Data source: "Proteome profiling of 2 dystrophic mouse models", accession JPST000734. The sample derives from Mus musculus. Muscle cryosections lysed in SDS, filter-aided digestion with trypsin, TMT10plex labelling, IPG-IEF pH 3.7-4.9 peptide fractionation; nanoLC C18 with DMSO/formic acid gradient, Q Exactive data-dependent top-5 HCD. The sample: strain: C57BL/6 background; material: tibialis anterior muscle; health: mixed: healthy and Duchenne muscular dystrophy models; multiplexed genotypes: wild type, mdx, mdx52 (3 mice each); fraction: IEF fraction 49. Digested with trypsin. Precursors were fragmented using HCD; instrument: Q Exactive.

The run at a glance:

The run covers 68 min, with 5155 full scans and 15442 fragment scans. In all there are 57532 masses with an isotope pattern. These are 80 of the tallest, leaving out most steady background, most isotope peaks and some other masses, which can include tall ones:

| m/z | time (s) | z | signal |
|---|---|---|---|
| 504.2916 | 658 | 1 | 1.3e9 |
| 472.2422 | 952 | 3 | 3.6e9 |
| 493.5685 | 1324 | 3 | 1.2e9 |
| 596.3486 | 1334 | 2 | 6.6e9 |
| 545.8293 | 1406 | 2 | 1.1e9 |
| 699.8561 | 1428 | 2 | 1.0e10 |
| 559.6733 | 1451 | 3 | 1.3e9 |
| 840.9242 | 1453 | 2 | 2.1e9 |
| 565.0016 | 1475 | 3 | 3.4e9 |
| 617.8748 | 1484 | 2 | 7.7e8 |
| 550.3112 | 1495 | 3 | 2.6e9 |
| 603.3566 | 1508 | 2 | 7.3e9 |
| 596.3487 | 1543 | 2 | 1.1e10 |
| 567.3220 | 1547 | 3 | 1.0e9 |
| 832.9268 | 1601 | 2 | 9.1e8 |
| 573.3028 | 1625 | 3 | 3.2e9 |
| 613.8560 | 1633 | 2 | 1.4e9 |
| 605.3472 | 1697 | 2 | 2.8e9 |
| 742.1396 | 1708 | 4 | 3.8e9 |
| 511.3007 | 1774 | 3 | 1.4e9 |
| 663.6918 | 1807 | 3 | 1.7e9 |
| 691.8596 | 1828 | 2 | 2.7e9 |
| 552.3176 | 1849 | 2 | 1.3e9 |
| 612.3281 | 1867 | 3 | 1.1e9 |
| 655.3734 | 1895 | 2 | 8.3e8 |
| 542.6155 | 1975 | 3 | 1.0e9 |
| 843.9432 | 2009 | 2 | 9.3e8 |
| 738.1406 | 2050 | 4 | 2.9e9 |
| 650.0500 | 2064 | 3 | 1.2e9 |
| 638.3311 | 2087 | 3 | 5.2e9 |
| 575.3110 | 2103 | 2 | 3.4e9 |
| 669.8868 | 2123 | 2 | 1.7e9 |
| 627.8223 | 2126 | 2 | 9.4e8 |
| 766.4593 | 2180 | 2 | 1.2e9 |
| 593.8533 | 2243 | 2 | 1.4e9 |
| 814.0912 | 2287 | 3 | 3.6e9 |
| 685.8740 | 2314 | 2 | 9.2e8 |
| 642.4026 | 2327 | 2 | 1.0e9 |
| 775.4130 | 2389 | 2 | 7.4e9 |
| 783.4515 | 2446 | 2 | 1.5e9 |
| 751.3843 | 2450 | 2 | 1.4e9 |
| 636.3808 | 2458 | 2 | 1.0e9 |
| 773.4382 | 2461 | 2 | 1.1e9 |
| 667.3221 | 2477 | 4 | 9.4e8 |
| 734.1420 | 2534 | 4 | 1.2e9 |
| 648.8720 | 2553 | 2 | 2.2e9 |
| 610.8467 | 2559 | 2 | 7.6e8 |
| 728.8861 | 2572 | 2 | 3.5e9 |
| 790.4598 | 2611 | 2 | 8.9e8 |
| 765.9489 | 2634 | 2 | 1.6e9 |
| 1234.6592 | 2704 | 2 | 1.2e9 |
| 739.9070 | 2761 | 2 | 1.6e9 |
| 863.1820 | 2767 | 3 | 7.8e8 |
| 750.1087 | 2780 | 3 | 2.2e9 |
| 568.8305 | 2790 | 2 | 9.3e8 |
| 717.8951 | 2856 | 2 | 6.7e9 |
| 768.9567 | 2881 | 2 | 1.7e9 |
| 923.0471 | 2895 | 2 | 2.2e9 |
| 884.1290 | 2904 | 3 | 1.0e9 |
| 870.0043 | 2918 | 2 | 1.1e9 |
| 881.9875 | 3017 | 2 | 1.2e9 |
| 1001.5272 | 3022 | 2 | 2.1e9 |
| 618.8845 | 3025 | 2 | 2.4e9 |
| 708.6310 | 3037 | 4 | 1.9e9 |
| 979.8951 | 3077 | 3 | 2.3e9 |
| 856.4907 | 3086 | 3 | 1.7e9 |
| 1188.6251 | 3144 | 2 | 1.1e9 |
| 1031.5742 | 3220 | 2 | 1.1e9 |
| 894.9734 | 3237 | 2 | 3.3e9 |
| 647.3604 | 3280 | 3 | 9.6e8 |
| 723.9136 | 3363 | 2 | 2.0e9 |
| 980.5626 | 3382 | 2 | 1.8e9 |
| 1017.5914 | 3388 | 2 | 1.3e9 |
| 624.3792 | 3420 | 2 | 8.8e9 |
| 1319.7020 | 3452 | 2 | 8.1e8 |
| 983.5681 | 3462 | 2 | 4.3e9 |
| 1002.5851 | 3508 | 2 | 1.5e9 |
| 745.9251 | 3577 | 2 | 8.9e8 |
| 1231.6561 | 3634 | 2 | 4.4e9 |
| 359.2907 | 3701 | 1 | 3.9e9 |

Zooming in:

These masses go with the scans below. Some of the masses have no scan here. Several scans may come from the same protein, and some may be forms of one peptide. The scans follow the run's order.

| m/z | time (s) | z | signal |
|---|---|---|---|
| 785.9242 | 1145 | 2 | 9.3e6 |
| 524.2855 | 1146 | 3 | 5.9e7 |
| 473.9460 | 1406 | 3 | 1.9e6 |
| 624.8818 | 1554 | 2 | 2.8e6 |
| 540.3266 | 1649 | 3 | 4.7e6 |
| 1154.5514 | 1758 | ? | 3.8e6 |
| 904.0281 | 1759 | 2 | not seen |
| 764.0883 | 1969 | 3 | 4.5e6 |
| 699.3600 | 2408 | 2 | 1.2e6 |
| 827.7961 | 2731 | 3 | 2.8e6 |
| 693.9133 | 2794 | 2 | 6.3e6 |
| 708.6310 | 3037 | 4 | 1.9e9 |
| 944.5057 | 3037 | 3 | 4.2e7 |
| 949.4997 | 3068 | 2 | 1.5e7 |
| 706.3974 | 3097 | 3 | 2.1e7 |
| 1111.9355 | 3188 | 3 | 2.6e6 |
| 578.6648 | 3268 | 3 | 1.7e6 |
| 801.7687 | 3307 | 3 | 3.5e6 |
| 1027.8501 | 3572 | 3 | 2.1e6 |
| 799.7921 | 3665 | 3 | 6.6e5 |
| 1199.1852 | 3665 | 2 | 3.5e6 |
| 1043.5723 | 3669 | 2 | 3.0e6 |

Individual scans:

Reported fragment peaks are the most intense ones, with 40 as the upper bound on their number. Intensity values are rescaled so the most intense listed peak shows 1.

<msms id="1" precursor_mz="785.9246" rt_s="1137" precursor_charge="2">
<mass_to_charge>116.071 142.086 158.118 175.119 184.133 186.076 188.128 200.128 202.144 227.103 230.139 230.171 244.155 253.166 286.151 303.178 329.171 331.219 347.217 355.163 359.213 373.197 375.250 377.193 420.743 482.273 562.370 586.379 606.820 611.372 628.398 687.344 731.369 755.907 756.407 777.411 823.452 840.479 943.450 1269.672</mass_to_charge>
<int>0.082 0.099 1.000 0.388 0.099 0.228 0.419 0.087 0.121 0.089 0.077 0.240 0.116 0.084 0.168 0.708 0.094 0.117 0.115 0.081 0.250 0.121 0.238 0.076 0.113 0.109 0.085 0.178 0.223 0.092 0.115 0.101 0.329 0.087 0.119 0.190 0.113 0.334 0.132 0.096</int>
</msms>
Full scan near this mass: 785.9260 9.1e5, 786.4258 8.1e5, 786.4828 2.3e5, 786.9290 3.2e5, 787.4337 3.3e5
Peak assignments: 175.119: y1 +R, 303.178: y2 +Q, 731.369: y6, 943.450: y8 +PD, 606.820: y10²⁺ +LR, 359.213: b1 +(+229.16)-E, 628.398: b3 +LR, 840.479: b5 +PD, 420.743: b5²⁺, 286.151: y2-NH3, 611.372: b3-NH3, 823.452: b5-NH3, 331.219: a1, 777.411: precursor-NH3²⁺, 227.103: int PE, 355.163: int PEQ, 482.273: int LRPD, 230.171: tag ion
Best match: (+229.16)-ELRPDTTPEQR
Confidence: 99%
Alternative assignments: nothing close
Source protein: Microtubule-associated protein (Map4, A0A0G2JFH2)

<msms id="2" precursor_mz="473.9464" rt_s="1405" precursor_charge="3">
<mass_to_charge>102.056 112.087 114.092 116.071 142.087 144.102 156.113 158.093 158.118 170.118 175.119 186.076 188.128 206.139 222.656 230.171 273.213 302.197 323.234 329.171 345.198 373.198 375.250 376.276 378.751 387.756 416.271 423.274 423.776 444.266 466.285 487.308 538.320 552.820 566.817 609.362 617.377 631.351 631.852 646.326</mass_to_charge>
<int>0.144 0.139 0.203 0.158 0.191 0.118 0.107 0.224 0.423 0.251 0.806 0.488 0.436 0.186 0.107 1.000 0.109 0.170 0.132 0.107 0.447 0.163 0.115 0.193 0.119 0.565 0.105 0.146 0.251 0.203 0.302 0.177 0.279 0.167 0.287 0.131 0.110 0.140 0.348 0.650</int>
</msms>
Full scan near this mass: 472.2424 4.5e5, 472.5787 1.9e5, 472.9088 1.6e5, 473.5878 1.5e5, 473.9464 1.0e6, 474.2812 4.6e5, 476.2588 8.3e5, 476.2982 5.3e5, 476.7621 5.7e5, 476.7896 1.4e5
Peak assignments: 175.119: y1 +R, 323.234: y3²⁺ +K(+229.16)L, 387.756: y4²⁺ +E, 538.320: y7²⁺ +VSD, 345.198: b1 +(+229.16)-D, 444.266: b2 +V, 646.326: b4 +SD, 566.817: b6²⁺ +EK(+229.16), 158.093: y1-NH3, 378.751: y4-H2O²⁺, 416.271: a2, 102.056: imm. E, 112.087: imm. R-NH3, 230.171: tag ion
Best match: (+229.16)-DVSDEK(+229.16)LR
Confidence: 99%
Alternative assignments: nothing close
Source protein: Citrate synthase, mitochondrial (Cs, Q9CZU6)

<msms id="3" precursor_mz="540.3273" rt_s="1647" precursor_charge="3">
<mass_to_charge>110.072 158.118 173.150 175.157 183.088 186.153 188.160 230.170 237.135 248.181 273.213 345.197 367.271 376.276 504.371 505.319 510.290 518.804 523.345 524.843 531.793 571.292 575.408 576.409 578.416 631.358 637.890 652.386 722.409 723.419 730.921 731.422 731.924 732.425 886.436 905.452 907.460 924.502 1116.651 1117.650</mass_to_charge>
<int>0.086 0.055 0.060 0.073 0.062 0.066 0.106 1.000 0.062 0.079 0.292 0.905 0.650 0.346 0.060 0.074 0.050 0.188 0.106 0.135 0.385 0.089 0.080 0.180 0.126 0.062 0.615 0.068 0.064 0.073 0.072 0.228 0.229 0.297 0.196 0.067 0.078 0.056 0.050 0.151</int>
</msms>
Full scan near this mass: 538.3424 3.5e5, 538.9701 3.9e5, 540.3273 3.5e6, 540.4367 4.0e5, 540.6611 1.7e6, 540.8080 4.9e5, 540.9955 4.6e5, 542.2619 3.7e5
Peak assignments: 376.276: y1 +K(+229.16), 367.271: y2²⁺ +K(+229.16), 524.843: y5²⁺ +SLD, 637.890: y7²⁺ +PE, 345.197: b1 +(+229.16)-D, 571.292: b3 +PE, 886.436: b6 +SLD, 230.170: tag ion
Best match: (+229.16)-DPESLDK(+229.16)K(+229.16)
Confidence: 98%
Alternative assignments: nothing close
Source protein: Microtubule-associated protein (Map4, A0A0G2JFH2)

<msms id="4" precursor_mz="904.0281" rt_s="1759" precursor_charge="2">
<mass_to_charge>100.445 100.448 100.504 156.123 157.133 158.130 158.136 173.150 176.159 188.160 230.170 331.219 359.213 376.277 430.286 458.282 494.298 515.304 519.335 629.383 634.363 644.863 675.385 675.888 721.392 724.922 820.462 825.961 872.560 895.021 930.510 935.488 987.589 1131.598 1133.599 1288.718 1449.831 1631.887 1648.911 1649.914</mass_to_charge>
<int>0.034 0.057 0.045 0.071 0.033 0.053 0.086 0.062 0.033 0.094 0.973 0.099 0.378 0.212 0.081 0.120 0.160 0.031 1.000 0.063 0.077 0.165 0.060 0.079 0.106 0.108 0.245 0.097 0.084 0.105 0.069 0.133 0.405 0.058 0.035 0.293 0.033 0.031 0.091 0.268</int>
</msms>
Peak assignments: 376.277: y1 +K(+229.16), 519.335: y2 +E(+14.02), 634.363: y3 +D, 721.392: y4 +S, 820.462: y5 +V, 935.488: y6 +D, 675.385: y8²⁺ +GK(+229.16), 724.922: y9²⁺ +V, 359.213: b1 +(+229.16)-E, 458.282: b2 +V, 515.304: b3 +G, 872.560: b4 +K(+229.16), 987.589: b5 +D, 494.298: b5²⁺, 1288.718: b8 +VSD, 644.863: b8²⁺, 331.219: a1, 430.286: a2, 895.021: precursor-H2O²⁺, 629.383: int VGK(+229.16)D, 230.170: tag ion, 675.888: y8²⁺+i
Best match: (+229.16)-EVGK(+229.16)DVSDE(+14.02)K(+229.16)
Confidence: 90%
Alternative assignments: nothing close
Source protein: Citrate synthase, mitochondrial (Cs, Q9CZU6)

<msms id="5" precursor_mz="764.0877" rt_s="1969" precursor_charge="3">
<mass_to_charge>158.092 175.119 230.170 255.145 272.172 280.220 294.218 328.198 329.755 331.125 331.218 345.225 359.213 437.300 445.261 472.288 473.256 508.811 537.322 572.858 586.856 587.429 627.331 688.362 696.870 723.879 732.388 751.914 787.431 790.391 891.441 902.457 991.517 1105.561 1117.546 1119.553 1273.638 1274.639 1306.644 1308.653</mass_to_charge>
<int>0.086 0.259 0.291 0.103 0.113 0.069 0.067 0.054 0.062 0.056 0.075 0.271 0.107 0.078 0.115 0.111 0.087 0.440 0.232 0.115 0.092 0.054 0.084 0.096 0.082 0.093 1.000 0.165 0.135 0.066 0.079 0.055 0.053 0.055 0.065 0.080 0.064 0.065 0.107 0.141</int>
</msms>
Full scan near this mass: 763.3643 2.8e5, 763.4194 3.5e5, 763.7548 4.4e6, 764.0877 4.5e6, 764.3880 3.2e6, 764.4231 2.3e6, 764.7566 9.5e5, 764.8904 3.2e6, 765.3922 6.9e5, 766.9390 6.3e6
Peak assignments: 175.119: y1 +R, 272.172: y2 +P, 472.288: y4 +TV, 688.362: y6 +SE, 787.431: y7 +V, 902.457: y8 +D, 1117.546: y10 +SQ, 1273.638: y12 +GV, 587.429: b1 +(+229.16)-K(+229.16), 294.218: b1²⁺, 508.811: b5²⁺, 537.322: b6²⁺ +G, 586.856: b7²⁺ +V, 751.914: b10²⁺ +SQD, 158.092: y1-NH3, 255.145: y2-NH3, 331.125: int SQD, 230.170: tag ion, 1274.639: y12+i
Best match: (+229.16)-K(+229.16)VSQDGVSQDVSETVPR with an M+1 precursor
Confidence: 99%
Alternative assignments: nothing close
Source protein: Myotubularin (Mtm1, Q9Z2C5)

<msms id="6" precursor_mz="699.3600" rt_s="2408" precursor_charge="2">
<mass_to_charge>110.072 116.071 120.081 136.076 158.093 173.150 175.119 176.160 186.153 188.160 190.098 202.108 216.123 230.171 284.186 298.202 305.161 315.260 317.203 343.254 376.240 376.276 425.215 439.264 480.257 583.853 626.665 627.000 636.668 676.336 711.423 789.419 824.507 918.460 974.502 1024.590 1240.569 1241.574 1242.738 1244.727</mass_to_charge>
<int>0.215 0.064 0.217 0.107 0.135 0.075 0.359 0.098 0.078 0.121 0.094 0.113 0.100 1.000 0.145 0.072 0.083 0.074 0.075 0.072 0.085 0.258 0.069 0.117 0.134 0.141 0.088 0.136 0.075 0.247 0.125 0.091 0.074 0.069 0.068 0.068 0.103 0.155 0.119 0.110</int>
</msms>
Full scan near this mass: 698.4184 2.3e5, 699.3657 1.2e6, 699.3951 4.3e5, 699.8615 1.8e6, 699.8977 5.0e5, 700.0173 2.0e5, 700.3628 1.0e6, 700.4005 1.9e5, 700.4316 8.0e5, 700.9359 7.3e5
Peak assignments: 175.119: y1 +R, 480.257: y4 +SAF, 317.203: b1 +(+229.16)-S, 676.336: b4 +SE(+14.02)E, 789.419: b5 +I, 918.460: b6 +E, 158.093: y1-NH3, 305.161: y2-NH3, 376.240: a2, 120.081: imm. F, 230.171: tag ion
Best match: (+229.16)-SSE(+14.02)EIESAFR
Confidence: 45%
Alternative assignments: (+229.16)-SSEE(+14.02)IESAFR 45%
Source protein: Spectrin alpha chain, non-erythrocytic 1 (Sptan1, P16546)

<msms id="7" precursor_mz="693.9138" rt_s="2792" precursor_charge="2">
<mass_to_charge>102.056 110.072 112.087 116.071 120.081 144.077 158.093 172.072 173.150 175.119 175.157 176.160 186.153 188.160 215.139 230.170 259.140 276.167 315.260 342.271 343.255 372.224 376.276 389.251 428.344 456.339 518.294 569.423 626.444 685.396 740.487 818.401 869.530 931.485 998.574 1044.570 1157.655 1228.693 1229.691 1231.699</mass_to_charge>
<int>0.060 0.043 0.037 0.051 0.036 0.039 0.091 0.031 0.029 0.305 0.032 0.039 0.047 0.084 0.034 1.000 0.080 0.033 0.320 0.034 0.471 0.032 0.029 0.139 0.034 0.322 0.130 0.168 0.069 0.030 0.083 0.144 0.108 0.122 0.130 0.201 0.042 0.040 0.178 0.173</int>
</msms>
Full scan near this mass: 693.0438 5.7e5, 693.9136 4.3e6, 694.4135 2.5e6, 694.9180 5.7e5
Peak assignments: 175.119: y1 +R, 276.167: y2 +T, 389.251: y3 +L, 518.294: y4 +E, 818.401: y7 +GNE, 931.485: y8 +I, 1044.570: y9 +L, 343.255: b1 +(+229.16)-I, 456.339: b2 +L, 569.423: b3 +I, 626.444: b4 +G, 740.487: b5 +N, 869.530: b6 +E, 998.574: b7 +E, 158.093: y1-NH3, 259.140: y2-NH3, 372.224: y3-NH3, 315.260: a1, 428.344: a2, 685.396: precursor-NH3²⁺, 144.077: int GN-CO, 172.072: int GN, 215.139: int LT, 102.056: imm. E, 112.087: imm. R-NH3, 230.170: tag ion
Best match: (+229.16)-ILIGNEELTR
Confidence: 99%
Alternative assignments: nothing close
Source protein: THO complex subunit 1 (Thoc1, Q8R3N6)

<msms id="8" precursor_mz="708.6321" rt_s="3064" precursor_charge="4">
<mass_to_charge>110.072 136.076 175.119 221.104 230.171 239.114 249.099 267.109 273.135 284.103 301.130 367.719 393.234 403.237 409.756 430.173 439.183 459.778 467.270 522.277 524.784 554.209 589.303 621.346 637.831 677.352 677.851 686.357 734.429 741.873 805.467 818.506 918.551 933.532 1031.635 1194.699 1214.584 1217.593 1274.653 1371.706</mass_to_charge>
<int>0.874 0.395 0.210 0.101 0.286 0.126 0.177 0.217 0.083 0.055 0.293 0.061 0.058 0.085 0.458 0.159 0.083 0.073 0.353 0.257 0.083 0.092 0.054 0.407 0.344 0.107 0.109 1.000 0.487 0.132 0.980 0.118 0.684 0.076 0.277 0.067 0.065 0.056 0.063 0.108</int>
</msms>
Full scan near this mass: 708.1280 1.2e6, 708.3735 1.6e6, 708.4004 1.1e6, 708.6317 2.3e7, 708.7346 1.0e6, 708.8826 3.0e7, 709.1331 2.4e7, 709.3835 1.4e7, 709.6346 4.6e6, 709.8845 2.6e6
Peak assignments: 175.119: y1 +R, 818.506: y5, 409.756: y5²⁺, 933.532: y6 +D, 467.270: y6²⁺, 524.784: y7²⁺ +D, 589.303: y8²⁺ +E, 1274.653: y9 +P, 637.831: y9²⁺, 1371.706: y10 +P, 686.357: y10²⁺, 393.234: b1 +(+229.16)-Y, 522.277: b2 +E, 621.346: b3 +V, 734.429: b4 +L, 805.467: b5 +A, 918.551: b6 +L, 1031.635: b7 +L, 1194.699: b8 +Y, 677.352: y10-H2O²⁺, 677.851: y10-NH3²⁺, 741.873: y11-H2O²⁺, 239.114: int HE-CO, 249.099: int HE-H2O, 267.109: int HE, 273.135: int YH-CO, 301.130: int YH, 430.173: int YHE, 439.183: int PPED, 554.209: int PPEDD, 110.072: imm. H, 136.076: imm. Y, 230.171: tag ion
Best match: (+229.16)-YEVLALLYHEPPEDDK(+229.16)ASQR
Confidence: 99%
Alternative assignments: nothing close
Source protein: Calsequestrin-1 (Casq1, O09165)

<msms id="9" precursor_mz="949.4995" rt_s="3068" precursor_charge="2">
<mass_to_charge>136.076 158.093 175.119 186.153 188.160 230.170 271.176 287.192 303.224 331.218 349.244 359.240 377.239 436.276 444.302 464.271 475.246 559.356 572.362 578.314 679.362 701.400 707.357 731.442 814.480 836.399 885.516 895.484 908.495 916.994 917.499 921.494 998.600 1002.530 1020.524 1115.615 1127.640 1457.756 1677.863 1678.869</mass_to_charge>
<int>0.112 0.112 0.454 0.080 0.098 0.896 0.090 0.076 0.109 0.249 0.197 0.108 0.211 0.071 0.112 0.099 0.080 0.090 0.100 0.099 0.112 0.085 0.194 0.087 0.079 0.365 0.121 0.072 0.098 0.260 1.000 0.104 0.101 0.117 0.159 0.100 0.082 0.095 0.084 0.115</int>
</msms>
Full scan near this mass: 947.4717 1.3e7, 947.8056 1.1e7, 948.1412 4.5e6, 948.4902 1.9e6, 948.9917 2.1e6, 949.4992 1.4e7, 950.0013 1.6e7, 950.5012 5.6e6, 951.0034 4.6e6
Peak assignments: 175.119: y1 +R, 331.218: b1 +(+229.16)-T, 444.302: b2 +L, 572.362: b3 +Q, 701.400: b4 +E, 1002.530: b7 +ETA, 1115.615: b8 +L, 158.093: y1-NH3, 475.246: y8-H2O²⁺, 303.224: a1, 136.076: imm. Y, 230.170: tag ion
Best match: (+229.16)-TLQEETALYLATC(+57.02)R
Confidence: 95%
Alternative assignments: nothing close
Source protein: Ankyrin repeat and SOCS box protein 2 (Asb2, Q8K0L0)
Apparently also in the isolation window: (+229.16)-FSNEEIAM(+15.99)ATVTALR (2+), giving 359.240: y3, 464.271: b2, 559.356: y5, 578.314: b3, 707.357: b4, 731.442: y7, 836.399: b5, 1020.524: b7

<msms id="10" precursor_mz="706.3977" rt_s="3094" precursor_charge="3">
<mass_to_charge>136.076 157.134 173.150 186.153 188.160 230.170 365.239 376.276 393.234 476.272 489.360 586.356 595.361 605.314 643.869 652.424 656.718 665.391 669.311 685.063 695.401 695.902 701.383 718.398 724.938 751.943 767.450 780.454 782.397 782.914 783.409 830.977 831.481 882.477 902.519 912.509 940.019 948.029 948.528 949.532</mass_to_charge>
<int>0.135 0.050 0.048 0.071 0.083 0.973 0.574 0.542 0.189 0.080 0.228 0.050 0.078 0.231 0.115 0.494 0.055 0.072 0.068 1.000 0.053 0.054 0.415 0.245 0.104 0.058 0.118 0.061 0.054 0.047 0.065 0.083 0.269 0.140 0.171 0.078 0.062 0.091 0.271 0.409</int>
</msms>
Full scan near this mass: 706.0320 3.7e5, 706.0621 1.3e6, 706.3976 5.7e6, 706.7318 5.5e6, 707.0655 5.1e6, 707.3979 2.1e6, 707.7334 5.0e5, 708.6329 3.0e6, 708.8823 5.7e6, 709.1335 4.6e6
Peak assignments: 376.276: y1 +K(+229.16), 489.360: y2 +I, 652.424: y3 +Y, 767.450: y4 +D, 882.477: y5 +D, 724.938: y10²⁺, 393.234: b1 +(+229.16)-Y, 669.311: b3 +M(+15.99)E, 782.397: b4 +L, 780.454: y11-H2O²⁺, 476.272: b2-CH4SO, 605.314: b3-CH4SO, 718.398: b4-CH4SO, 831.481: b5-CH4SO, 902.519: b6-CH4SO, 365.239: a1, 685.063: precursor-CH4SO³⁺, 136.076: imm. Y, 230.170: tag ion
Best match: (+229.16)-YM(+15.99)ELLALRDDYIK(+229.16)
Confidence: 99%
Alternative assignments: nothing close
Source protein: Myotubularin (Mtm1, Q9Z2C5)

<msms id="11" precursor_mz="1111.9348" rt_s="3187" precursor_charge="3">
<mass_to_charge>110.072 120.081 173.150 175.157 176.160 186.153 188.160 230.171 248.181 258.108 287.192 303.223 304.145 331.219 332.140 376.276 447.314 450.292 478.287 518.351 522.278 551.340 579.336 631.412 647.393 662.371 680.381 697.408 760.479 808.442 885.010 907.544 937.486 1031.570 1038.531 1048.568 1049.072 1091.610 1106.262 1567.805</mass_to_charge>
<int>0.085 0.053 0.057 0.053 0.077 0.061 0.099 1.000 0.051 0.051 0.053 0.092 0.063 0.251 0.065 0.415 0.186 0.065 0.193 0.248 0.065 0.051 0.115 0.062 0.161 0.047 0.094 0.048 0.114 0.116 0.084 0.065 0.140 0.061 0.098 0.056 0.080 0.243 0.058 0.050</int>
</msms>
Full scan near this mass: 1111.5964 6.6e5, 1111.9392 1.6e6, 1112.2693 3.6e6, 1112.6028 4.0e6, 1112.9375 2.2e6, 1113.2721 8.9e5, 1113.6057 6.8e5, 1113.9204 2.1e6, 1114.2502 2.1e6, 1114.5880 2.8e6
Peak assignments: 376.276: y1 +K(+229.16), 447.314: y2 +A, 518.351: y3 +A, 647.393: y4 +E, 760.479: y5 +L, 907.544: y6 +F, 331.219: b1 +(+229.16)-T, 478.287: b2 +F, 579.336: b3 +T, 680.381: b4 +T, 808.442: b5 +Q, 937.486: b6 +E, 1038.531: b7 +T, 1048.568: b15²⁺, 1091.610: y7-H2O, 662.371: b4-H2O, 303.223: a1, 450.292: a2, 551.340: a3, 1106.262: precursor-NH3³⁺, 258.108: int QE, 120.081: imm. F, 230.171: tag ion, 1049.072: b15²⁺+i
Best match: (+229.16)-TFTTQETITNAETAK(+229.16)EW(+15.99)FLEAAK(+229.16)
Confidence: 70%
Alternative assignments: nothing close
Source protein: Glucose-6-phosphate isomerase (Gpi, P06745), if the peptide is right

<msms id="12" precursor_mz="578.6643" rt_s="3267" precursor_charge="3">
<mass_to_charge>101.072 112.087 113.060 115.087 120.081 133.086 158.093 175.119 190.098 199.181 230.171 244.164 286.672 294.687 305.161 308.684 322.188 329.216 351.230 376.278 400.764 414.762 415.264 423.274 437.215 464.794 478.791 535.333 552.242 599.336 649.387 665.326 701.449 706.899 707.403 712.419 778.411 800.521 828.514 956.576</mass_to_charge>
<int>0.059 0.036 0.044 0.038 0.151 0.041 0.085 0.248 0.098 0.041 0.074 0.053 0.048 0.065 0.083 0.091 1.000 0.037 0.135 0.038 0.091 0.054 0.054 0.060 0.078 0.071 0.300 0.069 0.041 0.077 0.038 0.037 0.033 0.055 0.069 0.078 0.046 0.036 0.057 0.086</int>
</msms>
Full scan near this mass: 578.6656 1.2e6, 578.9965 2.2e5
Peak assignments: 175.119: y1 +R, 322.188: y2 +F, 437.215: y3 +D, 552.242: y4 +D, 665.326: y5 +I, 778.411: y6 +L, 308.684: b3²⁺ +(+229.16)-RET, 828.514: b5 +IV, 414.762: b5²⁺, 956.576: b6 +Q, 478.791: b6²⁺, 535.333: b7²⁺ +L, 649.387: b9²⁺ +ID, 706.899: b10²⁺ +D, 158.093: y1-NH3, 305.161: y2-NH3, 599.336: b3-NH3, 712.419: b4-NH3, 800.521: a5, 101.072: imm. Q, 112.087: imm. R-NH3, 120.081: imm. F, 230.171: tag ion, 415.264: b5²⁺+i, 707.403: b10²⁺+i
Best match: (+229.16)-RETIVQLIDDFR
Confidence: 99%
Alternative assignments: nothing close
Source protein: SRSF protein kinase 3 (Srpk3, Q9Z0G2)

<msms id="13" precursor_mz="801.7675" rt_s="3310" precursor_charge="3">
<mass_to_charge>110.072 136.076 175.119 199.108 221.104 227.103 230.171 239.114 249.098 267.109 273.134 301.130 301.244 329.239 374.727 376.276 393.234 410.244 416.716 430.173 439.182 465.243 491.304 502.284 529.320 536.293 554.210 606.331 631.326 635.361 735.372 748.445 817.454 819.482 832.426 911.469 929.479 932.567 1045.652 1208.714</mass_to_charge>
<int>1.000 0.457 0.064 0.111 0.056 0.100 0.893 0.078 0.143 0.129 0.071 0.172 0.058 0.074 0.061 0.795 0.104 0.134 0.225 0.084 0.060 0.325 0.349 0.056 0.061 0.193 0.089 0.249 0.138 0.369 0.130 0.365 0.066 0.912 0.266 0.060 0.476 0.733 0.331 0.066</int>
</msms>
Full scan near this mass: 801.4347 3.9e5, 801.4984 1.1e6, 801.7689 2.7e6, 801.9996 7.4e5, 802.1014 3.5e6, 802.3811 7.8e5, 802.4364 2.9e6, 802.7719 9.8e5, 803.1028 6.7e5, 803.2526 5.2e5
Peak assignments: 376.276: y1 +K(+229.16), 491.304: y2 +D, 606.331: y3 +D, 735.372: y4 +E, 832.426: y5 +P, 416.716: y5²⁺, 929.479: y6 +P, 465.243: y6²⁺, 393.234: b1 +(+229.16)-Y, 536.293: b2 +E(+14.02), 635.361: b3 +V, 748.445: b4 +L, 819.482: b5 +A, 932.567: b6 +L, 1045.652: b7 +L, 1208.714: b8 +Y, 911.469: y6-H2O, 199.108: int EP-CO, 227.103: int EP, 239.114: int HE-CO, 249.098: int HE-H2O, 267.109: int HE, 273.134: int YH-CO, 301.130: int YH, 430.173: int YHE, 439.182: int PPED, 554.210: int PPEDD, 110.072: imm. H, 136.076: imm. Y, 230.171: tag ion
Best match: (+229.16)-YE(+14.02)VLALLYHEPPEDDK(+229.16)
Confidence: 90%
Alternative assignments: nothing close
Source protein: Calsequestrin-1 (Casq1, O09165)

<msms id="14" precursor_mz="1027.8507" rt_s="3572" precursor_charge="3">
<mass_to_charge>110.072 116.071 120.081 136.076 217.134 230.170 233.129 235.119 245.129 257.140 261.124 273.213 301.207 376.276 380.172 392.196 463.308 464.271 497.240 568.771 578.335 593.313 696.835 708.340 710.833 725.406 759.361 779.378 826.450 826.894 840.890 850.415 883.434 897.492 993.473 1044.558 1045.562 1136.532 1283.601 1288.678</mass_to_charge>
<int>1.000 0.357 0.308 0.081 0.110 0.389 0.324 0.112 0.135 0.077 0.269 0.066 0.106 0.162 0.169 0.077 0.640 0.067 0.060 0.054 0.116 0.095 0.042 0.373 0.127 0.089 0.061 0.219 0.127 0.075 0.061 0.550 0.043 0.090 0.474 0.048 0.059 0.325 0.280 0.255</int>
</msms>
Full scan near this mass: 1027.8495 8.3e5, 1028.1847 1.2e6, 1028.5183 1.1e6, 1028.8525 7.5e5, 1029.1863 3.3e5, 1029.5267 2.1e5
Peak assignments: 376.276: y1 +K(+229.16), 463.308: y2 +S, 578.335: y3 +D, 725.406: y4 +F, 826.450: y5 +T, 897.492: y6 +A, 1044.558: y7 +F, 1288.678: y9 +PF, 301.207: b1 +(+229.16)-A, 464.271: b2 +Y, 593.313: b3 +E, 708.340: b4 +D, 779.378: b5 +A, 850.415: b6 +A, 993.473: b7 +E(+14.02), 1136.532: b8 +E(+14.02), 1283.601: b9 +F, 710.833: b10²⁺ +H, 759.361: b11²⁺ +P, 840.890: b12²⁺ +Y, 273.213: a1, 217.134: int PF-CO, 233.129: int PY-CO, 235.119: int HP, 245.129: int PF, 261.124: int PY, 392.196: int PFF, 110.072: imm. H, 120.081: imm. F, 136.076: imm. Y, 230.170: tag ion, 1045.562: y7+i
Best match: (+229.16)-AYEDAAE(+14.02)E(+14.02)FHPYIPFFATFDSK(+229.16)
Confidence: 90%
Alternative assignments: nothing close
Source protein: Calsequestrin-1 (Casq1, O09165)

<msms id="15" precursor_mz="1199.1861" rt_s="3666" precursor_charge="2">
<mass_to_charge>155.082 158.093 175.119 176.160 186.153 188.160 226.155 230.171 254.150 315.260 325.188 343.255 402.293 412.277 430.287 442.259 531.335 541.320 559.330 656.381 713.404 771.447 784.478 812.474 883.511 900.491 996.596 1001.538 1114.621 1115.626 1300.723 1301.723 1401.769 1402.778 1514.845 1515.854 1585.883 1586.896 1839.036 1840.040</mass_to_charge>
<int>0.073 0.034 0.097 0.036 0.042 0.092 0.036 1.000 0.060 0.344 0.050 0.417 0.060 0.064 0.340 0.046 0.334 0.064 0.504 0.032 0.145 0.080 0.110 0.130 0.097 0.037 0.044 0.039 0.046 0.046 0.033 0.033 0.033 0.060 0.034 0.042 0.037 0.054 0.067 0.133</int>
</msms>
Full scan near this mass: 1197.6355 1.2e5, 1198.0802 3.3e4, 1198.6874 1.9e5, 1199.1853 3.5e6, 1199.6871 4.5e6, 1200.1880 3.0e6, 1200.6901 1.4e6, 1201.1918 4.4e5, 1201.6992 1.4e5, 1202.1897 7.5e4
Peak assignments: 175.119: y1 +R, 771.447: y6, 900.491: y7 +E, 1001.538: y8 +T, 1114.621: y9 +L, 1300.723: y11 +SV, 1401.769: y12 +T, 1514.845: y13 +L, 1585.883: y14 +A, 1839.036: y17 +PGV, 343.255: b1 +(+229.16)-I, 430.287: b2 +S, 559.330: b3 +E, 656.381: b4 +P, 713.404: b5 +G, 812.474: b6 +V, 883.511: b7 +A, 996.596: b8 +L, 158.093: y1-NH3, 412.277: b2-H2O, 541.320: b3-H2O, 315.260: a1, 402.293: a2, 531.335: a3, 784.478: a6, 155.082: int PG, 254.150: int PGV, 325.188: int PGVA, 230.171: tag ion, 1115.626: y9+i, 1301.723: y11+i, 1515.854: y13+i, 1586.896: y14+i, 1840.040: y17+i
Best match: (+229.16)-ISEPGVALTSVLTELQQNLR
Confidence: 99%
Alternative assignments: nothing close
Source protein: AP-4 complex subunit epsilon-1 (Ap4e1, Q80V94)

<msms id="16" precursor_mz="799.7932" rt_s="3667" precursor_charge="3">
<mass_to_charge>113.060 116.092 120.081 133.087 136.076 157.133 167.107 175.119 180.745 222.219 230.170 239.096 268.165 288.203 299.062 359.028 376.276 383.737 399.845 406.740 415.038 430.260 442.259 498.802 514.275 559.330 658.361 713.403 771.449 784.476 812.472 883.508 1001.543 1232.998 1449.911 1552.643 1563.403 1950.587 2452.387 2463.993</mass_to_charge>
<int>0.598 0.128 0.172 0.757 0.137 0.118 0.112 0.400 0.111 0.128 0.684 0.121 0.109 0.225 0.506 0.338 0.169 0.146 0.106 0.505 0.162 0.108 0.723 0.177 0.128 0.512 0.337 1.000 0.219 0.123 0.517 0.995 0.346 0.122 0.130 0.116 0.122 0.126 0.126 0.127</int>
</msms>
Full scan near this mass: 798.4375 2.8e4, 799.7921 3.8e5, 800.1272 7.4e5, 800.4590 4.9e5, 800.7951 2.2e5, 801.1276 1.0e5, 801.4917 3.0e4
The same neutral mass as scan 15, in a different charge state and at about the same time. Shared peaks include scan 15's b3, b5, b6, b7, y1, y6 and y8.
Peak assignments: 175.119: y1 +R, 288.203: y2 +L, 658.361: y5 +QQN, 771.449: y6 +L, 1001.543: y8 +TE, 559.330: b3 +(+229.16)-ISE, 713.403: b5 +PG, 812.472: b6 +V, 883.508: b7 +A, 784.476: a6, 230.170: tag ion
Best match: (+229.16)-ISEPGVALTSVLTELQQNLR
Confidence: 90%
Alternative assignments: nothing close
Source protein: AP-4 complex subunit epsilon-1 (Ap4e1, Q80V94)

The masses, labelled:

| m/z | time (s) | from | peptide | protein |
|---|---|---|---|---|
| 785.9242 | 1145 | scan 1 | (+229.16)-ELRPDTTPEQR | Map4 |
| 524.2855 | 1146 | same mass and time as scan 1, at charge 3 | (+229.16)-ELRPDTTPEQR | Map4 |
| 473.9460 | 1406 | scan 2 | (+229.16)-DVSDEK(+229.16)LR | Cs |
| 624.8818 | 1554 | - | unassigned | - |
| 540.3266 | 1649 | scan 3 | (+229.16)-DPESLDK(+229.16)K(+229.16) | Map4 |
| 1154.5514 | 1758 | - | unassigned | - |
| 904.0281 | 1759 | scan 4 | (+229.16)-EVGK(+229.16)DVSDE(+14.02)K(+229.16) | Cs |
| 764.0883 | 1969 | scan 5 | (+229.16)-K(+229.16)VSQDGVSQDVSETVPR with an M+1 precursor | Mtm1 |
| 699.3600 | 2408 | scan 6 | (+229.16)-SSE(+14.02)EIESAFR (site uncertain) | Sptan1 |
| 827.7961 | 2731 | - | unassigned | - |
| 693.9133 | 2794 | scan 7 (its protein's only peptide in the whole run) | (+229.16)-ILIGNEELTR | Thoc1 (rests on one peptide) |
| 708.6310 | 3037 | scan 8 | (+229.16)-YEVLALLYHEPPEDDK(+229.16)ASQR | Casq1 |
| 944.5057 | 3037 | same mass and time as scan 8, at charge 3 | (+229.16)-YEVLALLYHEPPEDDK(+229.16)ASQR | Casq1 |
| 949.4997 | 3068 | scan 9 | (+229.16)-TLQEETALYLATC(+57.02)R | Asb2 |
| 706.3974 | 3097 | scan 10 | (+229.16)-YM(+15.99)ELLALRDDYIK(+229.16) | Mtm1 |
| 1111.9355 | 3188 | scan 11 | (+229.16)-TFTTQETITNAETAK(+229.16)EW(+15.99)FLEAAK(+229.16) (uncertain) | Gpi, if the peptide is right |
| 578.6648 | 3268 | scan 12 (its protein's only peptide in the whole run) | (+229.16)-RETIVQLIDDFR | Srpk3 (rests on one peptide) |
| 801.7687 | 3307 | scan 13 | (+229.16)-YE(+14.02)VLALLYHEPPEDDK(+229.16) | Casq1 |
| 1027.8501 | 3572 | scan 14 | (+229.16)-AYEDAAE(+14.02)E(+14.02)FHPYIPFFATFDSK(+229.16) | Casq1 |
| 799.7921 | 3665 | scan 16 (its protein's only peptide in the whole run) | (+229.16)-ISEPGVALTSVLTELQQNLR | Ap4e1 (rests on one peptide) |
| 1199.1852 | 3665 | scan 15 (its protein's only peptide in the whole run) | (+229.16)-ISEPGVALTSVLTELQQNLR | Ap4e1 (rests on one peptide) |
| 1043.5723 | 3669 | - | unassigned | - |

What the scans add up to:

- Scans 1 and 3: 2 peptides of Microtubule-associated protein (Map4, A0A0G2JFH2). These scans cover residues 347-357 and 963-970 of its 1441 residues.
- Scans 2 and 4: 2 peptides of Citrate synthase, mitochondrial (Cs, Q9CZU6). These scans cover residues 318-329 of its 464 residues.
- Scans 5 and 10: 2 peptides of Myotubularin (Mtm1, Q9Z2C5). These scans cover residues 21-37 and 557-569 of its 603 residues.
- Scans 8, 13 and 14: 3 peptides of Calsequestrin-1 (Casq1, O09165). These scans cover residues 64-83 and 196-217 of its 405 residues.